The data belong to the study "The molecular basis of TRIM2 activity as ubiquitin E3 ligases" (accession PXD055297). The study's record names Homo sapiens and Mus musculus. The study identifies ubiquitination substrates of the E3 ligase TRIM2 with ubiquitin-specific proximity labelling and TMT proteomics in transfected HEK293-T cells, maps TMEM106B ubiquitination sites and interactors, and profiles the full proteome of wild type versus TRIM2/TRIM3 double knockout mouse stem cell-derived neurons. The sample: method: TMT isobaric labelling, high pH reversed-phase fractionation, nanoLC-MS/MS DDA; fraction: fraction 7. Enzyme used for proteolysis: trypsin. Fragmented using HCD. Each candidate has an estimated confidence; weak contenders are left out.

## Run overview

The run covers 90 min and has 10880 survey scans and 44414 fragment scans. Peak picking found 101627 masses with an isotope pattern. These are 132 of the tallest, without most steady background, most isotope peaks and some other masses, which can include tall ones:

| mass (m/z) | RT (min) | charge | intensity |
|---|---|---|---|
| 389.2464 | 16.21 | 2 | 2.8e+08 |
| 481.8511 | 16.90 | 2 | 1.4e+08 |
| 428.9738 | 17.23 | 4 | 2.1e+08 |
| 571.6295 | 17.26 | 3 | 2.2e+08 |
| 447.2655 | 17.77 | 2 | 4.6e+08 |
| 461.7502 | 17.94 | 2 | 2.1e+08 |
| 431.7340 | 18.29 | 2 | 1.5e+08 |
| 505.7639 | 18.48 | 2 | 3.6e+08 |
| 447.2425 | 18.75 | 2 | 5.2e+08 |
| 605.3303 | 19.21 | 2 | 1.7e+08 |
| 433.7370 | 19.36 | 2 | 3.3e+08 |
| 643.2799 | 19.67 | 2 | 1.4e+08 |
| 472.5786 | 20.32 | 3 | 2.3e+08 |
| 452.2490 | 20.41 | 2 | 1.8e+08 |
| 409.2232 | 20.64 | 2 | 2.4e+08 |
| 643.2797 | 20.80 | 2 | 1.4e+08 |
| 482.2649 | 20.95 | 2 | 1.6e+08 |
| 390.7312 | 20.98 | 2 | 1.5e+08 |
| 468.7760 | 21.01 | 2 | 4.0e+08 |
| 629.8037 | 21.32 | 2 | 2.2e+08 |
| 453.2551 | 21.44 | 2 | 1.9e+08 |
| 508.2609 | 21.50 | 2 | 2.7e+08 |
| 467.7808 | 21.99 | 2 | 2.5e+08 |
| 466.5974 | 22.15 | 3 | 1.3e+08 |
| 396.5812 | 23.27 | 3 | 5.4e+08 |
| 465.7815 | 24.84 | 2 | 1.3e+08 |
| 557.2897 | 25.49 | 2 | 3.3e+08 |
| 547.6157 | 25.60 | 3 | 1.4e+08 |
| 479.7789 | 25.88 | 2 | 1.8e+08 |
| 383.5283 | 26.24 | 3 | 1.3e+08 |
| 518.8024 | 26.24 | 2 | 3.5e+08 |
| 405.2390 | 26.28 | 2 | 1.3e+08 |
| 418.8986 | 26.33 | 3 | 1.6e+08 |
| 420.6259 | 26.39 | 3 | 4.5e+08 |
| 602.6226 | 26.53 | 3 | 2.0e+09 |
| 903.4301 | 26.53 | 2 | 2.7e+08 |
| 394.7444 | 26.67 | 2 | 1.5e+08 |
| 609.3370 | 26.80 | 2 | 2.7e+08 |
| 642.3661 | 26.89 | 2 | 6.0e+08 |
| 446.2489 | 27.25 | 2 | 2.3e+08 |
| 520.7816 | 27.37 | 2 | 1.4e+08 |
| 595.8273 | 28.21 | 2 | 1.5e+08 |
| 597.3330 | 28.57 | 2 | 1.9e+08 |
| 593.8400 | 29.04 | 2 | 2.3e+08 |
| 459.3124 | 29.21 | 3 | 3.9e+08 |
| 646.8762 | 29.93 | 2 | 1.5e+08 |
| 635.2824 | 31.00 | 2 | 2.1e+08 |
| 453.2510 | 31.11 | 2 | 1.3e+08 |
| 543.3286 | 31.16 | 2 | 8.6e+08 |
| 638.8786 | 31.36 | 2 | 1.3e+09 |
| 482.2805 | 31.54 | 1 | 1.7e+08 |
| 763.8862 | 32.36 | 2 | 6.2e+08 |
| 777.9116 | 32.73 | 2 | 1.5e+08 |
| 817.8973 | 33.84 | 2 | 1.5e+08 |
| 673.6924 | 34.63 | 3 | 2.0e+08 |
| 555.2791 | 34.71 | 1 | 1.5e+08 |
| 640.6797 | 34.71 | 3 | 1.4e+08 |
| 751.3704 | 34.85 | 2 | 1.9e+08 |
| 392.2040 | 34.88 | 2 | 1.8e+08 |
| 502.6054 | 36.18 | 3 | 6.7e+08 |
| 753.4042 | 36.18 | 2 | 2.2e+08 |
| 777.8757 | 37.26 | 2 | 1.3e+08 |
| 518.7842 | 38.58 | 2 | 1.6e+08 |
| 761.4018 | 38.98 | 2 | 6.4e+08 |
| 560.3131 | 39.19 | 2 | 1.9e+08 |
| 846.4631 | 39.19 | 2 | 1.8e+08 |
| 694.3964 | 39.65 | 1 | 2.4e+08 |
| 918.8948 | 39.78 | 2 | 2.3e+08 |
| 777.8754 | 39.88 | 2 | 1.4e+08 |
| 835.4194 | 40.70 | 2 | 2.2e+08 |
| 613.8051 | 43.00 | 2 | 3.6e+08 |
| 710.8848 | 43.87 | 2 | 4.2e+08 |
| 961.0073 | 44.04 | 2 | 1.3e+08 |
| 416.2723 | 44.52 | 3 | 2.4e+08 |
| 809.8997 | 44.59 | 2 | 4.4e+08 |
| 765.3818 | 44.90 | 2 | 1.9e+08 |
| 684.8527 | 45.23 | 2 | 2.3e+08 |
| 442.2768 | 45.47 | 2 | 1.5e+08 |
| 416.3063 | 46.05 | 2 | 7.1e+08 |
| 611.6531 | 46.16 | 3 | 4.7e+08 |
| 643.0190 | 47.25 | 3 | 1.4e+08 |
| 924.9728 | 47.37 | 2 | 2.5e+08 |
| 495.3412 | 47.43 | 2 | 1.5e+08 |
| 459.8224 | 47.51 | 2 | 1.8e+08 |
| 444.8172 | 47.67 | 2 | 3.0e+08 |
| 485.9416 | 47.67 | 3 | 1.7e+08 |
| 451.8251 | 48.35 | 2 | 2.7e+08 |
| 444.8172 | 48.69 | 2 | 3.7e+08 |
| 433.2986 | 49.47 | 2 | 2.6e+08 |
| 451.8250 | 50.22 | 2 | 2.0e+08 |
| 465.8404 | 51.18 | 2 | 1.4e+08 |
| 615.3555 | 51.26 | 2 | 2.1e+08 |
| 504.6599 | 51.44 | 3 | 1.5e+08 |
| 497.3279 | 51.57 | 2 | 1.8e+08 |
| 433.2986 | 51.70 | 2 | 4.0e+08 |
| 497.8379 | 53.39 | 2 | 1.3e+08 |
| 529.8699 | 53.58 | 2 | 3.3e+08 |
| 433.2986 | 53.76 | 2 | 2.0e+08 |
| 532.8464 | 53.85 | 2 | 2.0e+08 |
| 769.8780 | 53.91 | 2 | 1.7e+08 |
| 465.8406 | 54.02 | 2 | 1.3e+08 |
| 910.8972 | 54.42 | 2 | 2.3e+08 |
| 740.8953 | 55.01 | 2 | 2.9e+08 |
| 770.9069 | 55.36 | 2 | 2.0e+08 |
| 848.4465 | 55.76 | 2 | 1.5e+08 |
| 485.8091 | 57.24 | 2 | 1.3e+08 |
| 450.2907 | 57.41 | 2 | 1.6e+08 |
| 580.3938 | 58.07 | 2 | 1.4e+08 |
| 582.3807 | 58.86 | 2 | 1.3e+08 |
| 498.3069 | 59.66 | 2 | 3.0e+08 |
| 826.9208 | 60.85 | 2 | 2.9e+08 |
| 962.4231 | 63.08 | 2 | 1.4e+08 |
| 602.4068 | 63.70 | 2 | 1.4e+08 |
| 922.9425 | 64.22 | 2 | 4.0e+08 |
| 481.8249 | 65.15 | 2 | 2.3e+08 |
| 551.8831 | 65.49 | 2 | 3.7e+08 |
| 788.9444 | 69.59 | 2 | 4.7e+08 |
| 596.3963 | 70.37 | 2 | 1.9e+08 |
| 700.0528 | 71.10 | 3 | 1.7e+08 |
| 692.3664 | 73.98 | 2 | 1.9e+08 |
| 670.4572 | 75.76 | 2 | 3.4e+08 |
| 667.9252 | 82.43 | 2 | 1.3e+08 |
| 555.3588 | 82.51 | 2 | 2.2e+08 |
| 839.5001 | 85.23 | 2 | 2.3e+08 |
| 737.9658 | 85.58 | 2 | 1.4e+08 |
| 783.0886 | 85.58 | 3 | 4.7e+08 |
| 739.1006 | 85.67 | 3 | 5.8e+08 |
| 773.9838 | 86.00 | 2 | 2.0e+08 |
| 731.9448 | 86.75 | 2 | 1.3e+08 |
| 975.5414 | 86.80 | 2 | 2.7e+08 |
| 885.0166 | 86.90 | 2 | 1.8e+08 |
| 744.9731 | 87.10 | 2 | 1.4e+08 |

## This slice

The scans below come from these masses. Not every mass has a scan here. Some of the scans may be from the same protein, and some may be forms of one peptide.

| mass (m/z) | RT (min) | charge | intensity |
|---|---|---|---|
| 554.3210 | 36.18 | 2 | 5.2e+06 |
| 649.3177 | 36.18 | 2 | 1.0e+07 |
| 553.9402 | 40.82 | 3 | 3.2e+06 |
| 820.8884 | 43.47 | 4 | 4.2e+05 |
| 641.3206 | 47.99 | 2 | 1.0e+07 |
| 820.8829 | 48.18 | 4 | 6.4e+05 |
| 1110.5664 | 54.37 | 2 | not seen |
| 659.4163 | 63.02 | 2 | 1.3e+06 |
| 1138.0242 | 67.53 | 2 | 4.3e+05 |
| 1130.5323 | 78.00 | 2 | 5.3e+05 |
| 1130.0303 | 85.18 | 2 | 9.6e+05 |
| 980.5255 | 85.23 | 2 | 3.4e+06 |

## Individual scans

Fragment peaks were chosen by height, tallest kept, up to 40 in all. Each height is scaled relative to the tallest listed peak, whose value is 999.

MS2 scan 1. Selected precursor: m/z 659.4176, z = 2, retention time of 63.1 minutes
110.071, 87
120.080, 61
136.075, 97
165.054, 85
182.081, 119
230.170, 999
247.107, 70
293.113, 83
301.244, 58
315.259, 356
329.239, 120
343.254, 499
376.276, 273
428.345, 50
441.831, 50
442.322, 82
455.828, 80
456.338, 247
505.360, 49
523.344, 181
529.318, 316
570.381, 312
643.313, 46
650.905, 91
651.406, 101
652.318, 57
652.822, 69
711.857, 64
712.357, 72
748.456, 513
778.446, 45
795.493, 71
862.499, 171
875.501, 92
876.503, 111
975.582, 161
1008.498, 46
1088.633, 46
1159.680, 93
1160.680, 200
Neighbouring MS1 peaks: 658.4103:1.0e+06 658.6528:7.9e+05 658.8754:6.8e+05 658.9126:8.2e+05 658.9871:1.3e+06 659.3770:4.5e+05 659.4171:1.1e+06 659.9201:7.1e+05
Candidate peptides:
1. (+229.16)-IINPQFK(+229.16) | 99%
Annotated peaks:
230.170 cleaved tag
748.456 y4
343.254 b1
315.259 a1
570.381 b3
376.276 y1
456.338 b2
523.344 y2
862.499 y5
975.582 y6
651.406 y3
650.905 prec-NH3++
795.493 b5
120.080 imm F
428.345 a2

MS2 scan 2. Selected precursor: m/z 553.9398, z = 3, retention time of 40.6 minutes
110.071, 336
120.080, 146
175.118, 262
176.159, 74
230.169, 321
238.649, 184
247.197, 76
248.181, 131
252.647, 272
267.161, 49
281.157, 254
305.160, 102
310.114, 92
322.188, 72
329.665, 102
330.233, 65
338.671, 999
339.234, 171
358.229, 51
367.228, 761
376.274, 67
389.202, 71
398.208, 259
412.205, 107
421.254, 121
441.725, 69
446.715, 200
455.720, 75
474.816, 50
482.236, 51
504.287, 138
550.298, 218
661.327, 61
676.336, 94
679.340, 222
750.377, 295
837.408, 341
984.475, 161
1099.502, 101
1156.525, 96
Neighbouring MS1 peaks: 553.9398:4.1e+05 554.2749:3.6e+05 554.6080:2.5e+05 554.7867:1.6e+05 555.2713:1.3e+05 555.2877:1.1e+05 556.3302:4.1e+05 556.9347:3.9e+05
Candidate peptides:
1. (+229.16)-HHGDFSAEEVFR | 99%
Annotated peaks:
338.671 b4++
367.228 b1
837.408 y7
110.071 imm H
230.169 cleaved tag
750.377 y6
252.647 b2++
175.118 y1
281.157 b3++
679.340 y5
550.298 y4
446.715 b6-H2O++
339.234 a1
984.475 y8
120.080 imm F
504.287 b2
421.254 y3
412.205 b5++
329.665 b4-H2O++
305.160 y2-NH3
1099.502 y9
1156.525 y10
676.336 b4
310.114 internal HGD
455.720 b6++
322.188 y2
661.327 y5-H2O
482.236 b7-H2O++

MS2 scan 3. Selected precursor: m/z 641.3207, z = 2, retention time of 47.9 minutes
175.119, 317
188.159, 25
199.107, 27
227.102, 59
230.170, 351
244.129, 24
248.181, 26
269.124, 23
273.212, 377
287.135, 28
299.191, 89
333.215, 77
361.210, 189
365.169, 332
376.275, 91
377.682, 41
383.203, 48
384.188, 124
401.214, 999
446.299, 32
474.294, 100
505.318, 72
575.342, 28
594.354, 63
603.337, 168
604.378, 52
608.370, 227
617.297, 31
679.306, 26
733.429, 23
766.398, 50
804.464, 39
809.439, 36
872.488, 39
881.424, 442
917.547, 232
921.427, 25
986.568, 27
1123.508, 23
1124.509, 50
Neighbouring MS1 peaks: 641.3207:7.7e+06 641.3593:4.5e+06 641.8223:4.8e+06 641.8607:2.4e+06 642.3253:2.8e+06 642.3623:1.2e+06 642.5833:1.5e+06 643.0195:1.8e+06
Candidate peptides:
1. (+229.16)-MIEYDPER | 99%
Annotated peaks:
401.214 y3
881.424 b5
230.170 cleaved tag
175.119 y1
361.210 b1
603.337 b3
384.188 y3-NH3
474.294 b2
333.215 a1
227.102 internal PE
766.398 b4
383.203 y3-H2O
446.299 a2
575.342 a3
287.135 y2-NH3
199.107 internal PE-CO
679.306 y5
921.427 y7

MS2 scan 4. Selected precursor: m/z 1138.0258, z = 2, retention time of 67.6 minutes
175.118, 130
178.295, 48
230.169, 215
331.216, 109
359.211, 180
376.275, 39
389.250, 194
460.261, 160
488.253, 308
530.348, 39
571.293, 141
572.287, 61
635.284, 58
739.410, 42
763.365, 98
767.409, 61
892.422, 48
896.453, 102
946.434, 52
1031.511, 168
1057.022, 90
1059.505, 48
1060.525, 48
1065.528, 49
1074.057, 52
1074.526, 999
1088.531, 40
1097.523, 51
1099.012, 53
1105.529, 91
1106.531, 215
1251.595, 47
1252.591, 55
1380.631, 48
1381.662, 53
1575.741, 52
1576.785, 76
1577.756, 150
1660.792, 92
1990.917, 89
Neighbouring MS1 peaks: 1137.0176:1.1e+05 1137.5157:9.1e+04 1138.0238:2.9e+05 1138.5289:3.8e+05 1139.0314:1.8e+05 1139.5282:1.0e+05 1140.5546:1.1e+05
Candidate peptides:
1. (+229.16)-EEM(+15.99)PVEYM(+15.99)LEMQDITR | 90%
Annotated peaks:
488.253 b2
230.169 cleaved tag
389.250 y3
359.211 b1
460.261 a2
571.293 b3-CH4SO
175.118 y1
331.216 a1
896.453 b6-CH4SO
763.365 y6
767.409 b5-CH4SO
635.284 b3
1252.591 y10-CH4SO iso1
892.422 y7
1380.631 y11-CH4SO
1251.595 y10-CH4SO
1088.531 y9-CH4SO

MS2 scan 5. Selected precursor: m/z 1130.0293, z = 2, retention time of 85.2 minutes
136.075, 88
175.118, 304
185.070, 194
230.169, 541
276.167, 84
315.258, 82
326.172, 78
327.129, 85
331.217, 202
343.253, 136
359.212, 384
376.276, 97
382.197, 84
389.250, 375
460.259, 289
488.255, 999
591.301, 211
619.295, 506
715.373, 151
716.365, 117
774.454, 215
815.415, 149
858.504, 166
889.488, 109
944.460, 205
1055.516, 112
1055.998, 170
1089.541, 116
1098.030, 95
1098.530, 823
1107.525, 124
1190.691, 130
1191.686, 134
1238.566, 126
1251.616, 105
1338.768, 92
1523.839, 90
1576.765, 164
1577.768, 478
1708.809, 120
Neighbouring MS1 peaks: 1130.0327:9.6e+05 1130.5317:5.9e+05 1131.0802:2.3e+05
Against scan 4, the neutral mass is about 15.99 Da lighter. Recurring here: scan 4's b1, b2, y1 and y3. Moved by the same mass: scan 4's b3 to 619.295.
Candidate peptides:
1. (+229.16)-EEMPVEYMLEM(+15.99)QDITR | 90%
2. (+229.16)-EEMPVEYM(+15.99)LEMQDITR | 5%
Same sequence; the site is what is uncertain.
Annotated peaks, assuming the first:
488.255 b2
230.169 cleaved tag
619.295 b3
359.212 b1
389.250 y3
175.118 y1
460.259 a2
591.301 a3
944.460 b6
331.217 a1
1576.765 y13-CH4SO
715.373 y6-CH4SO
815.415 b5
1238.566 b8
1107.525 b7
1098.030 prec-CH4SO++
136.075 imm Y
276.167 y2
326.172 internal PVE

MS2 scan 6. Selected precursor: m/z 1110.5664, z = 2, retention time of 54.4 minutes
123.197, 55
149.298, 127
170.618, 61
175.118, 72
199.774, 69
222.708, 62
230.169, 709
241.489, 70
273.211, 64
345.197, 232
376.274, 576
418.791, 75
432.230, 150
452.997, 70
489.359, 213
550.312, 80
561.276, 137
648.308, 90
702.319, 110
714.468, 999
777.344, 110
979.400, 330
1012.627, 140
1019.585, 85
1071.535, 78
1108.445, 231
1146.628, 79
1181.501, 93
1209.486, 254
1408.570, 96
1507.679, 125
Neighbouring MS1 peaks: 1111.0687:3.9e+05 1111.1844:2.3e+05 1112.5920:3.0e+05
Candidate peptides:
1. (+229.16)-DSESESDETPTVPQLK(+229.16) | 99%
Annotated peaks:
714.468 y4
230.169 cleaved tag
376.274 y1
979.400 b7
1209.486 b9
345.197 b1
1108.445 b8
489.359 y2
432.230 b2
561.276 b3
777.344 b5
1181.501 a9
648.308 b4

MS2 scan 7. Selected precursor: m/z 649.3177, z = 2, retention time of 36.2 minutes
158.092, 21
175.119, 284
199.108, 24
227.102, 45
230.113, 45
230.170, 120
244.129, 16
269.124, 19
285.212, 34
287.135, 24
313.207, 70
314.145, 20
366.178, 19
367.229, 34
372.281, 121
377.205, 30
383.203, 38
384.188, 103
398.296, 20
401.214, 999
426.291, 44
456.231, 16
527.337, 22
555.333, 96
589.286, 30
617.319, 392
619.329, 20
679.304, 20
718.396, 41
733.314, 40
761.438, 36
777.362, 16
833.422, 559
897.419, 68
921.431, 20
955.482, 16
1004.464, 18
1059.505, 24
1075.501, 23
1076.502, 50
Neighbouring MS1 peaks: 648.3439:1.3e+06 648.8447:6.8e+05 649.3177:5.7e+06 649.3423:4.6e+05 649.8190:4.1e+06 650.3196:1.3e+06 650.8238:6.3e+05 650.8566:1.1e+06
Relative to scan 3, the neutral mass is about 15.99 Da heavier. The peaks in common include that scan's y1, y3, y5 and y7. Shifted by that mass: that scan's b1 to 377.205, b3 to 619.329, b5 to 897.419.
Candidate peptides:
1. (+229.16)-M(+15.99)IEYDPER | 99%
Annotated peaks:
401.214 y3
833.422 b5-CH4SO
617.319 prec-CH4SO++
175.119 y1
230.170 cleaved tag
384.188 y3-NH3
555.333 b3-CH4SO
897.419 b5
227.102 internal PE
426.291 b2-CH4SO
718.396 b4-CH4SO
383.203 y3-H2O
377.205 b1
287.135 y2-NH3
199.108 internal PE-CO
158.092 y1-NH3
921.431 y7
679.304 y5
619.329 b3

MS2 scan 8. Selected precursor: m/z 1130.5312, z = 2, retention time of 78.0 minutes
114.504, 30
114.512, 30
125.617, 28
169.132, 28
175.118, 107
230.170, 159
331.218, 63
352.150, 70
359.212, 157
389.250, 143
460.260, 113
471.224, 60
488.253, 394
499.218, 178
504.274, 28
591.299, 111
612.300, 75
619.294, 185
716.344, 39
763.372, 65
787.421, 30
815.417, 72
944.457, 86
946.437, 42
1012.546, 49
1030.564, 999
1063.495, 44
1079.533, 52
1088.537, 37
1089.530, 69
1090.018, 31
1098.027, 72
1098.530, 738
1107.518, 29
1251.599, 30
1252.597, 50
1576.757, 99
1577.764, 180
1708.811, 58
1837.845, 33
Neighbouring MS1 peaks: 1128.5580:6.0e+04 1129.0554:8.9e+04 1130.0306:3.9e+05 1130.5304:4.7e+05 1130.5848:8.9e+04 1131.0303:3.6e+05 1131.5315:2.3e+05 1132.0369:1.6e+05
Candidate peptides:
1. (+229.16)-EEMPVEYM(+15.99)LEMQDITR isolated at M+1 | 98%
Annotated peaks:
1098.530 prec-CH4SO++ iso1
488.253 b2
619.294 b3
1577.764 y13-CH4SO iso1
230.170 cleaved tag
359.212 b1
389.250 y3
460.260 a2
591.299 a3
175.118 y1
1576.757 y13-CH4SO
944.457 b6
815.417 b5
1098.027 prec-CH4SO++
763.372 y6
331.218 a1
1252.597 y10-CH4SO iso1
716.344 b4
1088.537 y9-CH4SO
1251.599 y10-CH4SO
787.421 a5
1107.518 b7
504.274 y4

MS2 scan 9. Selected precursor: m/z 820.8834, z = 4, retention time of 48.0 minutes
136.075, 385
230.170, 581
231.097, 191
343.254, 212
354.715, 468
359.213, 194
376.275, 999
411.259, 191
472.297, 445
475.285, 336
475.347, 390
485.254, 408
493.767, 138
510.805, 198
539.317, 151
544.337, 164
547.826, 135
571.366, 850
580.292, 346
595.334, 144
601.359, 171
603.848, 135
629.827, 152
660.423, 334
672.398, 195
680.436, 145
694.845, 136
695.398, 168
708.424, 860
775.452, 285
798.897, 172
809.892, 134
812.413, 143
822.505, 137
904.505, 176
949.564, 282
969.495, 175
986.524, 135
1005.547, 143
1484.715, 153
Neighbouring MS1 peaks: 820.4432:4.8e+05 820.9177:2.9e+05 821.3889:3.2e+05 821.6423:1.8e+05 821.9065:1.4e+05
Candidate peptides:
1. (+229.16)-HVEM(+15.99)YQ(+0.98)WVETEESSEYTEDGQVK(+229.16) isolated at M+2 | 80%
2. (+229.16)-HVEM(+15.99)YQWVETEESSEYTEDGQVK(+229.16) isolated at M+3 | 10%
Deamidation and a 13C precursor both add about 1 Da.
Annotated peaks, assuming the first:
376.275 y1
230.170 cleaved tag
475.347 y2
136.075 imm Y
660.423 y4
775.452 y5
904.505 y6
595.334 b3
1005.547 y7

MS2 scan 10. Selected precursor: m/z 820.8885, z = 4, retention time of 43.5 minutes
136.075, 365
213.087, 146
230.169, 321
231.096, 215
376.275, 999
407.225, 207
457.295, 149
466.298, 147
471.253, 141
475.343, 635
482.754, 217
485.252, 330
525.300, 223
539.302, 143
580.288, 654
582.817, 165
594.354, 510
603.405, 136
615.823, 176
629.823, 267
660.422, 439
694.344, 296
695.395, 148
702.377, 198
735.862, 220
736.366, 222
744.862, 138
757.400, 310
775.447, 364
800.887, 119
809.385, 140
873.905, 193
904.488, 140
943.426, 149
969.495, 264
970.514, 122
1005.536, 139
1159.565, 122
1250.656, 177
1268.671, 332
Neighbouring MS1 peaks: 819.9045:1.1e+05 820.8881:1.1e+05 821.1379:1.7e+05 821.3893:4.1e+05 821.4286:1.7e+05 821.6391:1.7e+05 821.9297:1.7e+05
Candidate peptides:
1. (+229.16)-HVEM(+15.99)YQWVETEESSEYTEDGQVK(+229.16) isolated at M+3 | 85%
Annotated peaks:
376.275 y1
475.343 y2
660.422 y4
136.075 imm Y
775.447 y5
230.169 cleaved tag
969.495 b6-CH4SO
736.366 y11++
466.298 b2
904.488 y6
1005.536 y7
603.405 y3
800.887 y12++

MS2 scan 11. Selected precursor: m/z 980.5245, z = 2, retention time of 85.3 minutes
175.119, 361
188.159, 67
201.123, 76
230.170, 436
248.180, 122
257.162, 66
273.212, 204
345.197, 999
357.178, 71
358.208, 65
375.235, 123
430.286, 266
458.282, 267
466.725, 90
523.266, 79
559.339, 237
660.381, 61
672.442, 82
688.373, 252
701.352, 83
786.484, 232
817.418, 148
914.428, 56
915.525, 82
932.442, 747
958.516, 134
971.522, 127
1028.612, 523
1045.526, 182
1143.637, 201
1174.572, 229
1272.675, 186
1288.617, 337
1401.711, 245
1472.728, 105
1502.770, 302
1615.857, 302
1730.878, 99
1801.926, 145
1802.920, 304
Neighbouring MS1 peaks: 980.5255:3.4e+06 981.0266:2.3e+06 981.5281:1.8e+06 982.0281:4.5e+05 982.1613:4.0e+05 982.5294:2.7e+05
Candidate peptides:
1. (+229.16)-DITEEDLENIAITVR | 99%
Annotated peaks:
345.197 b1
932.442 b6
1028.612 y9
230.170 cleaved tag
175.119 y1
1288.617 b9
1502.770 y13
1615.857 y14
458.282 b2
430.286 a2
688.373 b4
786.484 y7
1174.572 b8
1143.637 y10
1272.675 y11
1045.526 b7
817.418 b5
971.522 prec-H2O++
375.235 y3
1472.728 b11
672.442 y6
915.525 y8
201.123 internal TV
357.178 internal LEN
257.162 y2-NH3
358.208 y3-NH3
660.381 a4
914.428 b6-H2O

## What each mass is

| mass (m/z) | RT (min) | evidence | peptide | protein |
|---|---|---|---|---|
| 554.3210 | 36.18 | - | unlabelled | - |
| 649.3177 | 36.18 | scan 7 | (+229.16)-M(+15.99)IEYDPER | Dkc1 |
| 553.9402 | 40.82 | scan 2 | (+229.16)-HHGDFSAEEVFR | Tmem43 |
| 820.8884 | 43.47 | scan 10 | (+229.16)-HVEM(+15.99)YQWVETEESSEYTEDGQVK(+229.16) isolated at M+3 | Tmem43 |
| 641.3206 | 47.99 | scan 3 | (+229.16)-MIEYDPER | Dkc1 |
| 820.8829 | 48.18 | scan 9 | (+229.16)-HVEM(+15.99)YQ(+0.98)WVETEESSEYTEDGQVK(+229.16) isolated at M+2 (uncertain) | Tmem43 |
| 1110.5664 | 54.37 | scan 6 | (+229.16)-DSESESDETPTVPQLK(+229.16) | Dkc1 |
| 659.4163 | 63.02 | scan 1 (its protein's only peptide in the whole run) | (+229.16)-IINPQFK(+229.16) | Casd1 (rests on one peptide) |
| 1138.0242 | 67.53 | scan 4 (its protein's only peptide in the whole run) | (+229.16)-EEM(+15.99)PVEYM(+15.99)LEMQDITR | Hexa (rests on one peptide) |
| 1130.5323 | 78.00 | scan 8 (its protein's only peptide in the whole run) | (+229.16)-EEMPVEYM(+15.99)LEMQDITR isolated at M+1 | Hexa (rests on one peptide) |
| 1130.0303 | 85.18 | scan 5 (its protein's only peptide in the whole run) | (+229.16)-EEMPVEYMLEM(+15.99)QDITR (site uncertain) | Hexa (rests on one peptide) |
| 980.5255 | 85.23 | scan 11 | (+229.16)-DITEEDLENIAITVR | Cdca7l |

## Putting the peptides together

- Scans 2, 9 and 10: 2 peptides of Transmembrane protein 43 (Tmem43, Q9DBS1). These scans cover residues 118-140 and 287-298 of its 400 residues.
- Scans 3, 6 and 7: 2 peptides of H/ACA ribonucleoprotein complex subunit DKC1 (Dkc1, Q9ESX5). These scans cover residues 204-211 and 450-465 of its 509 residues.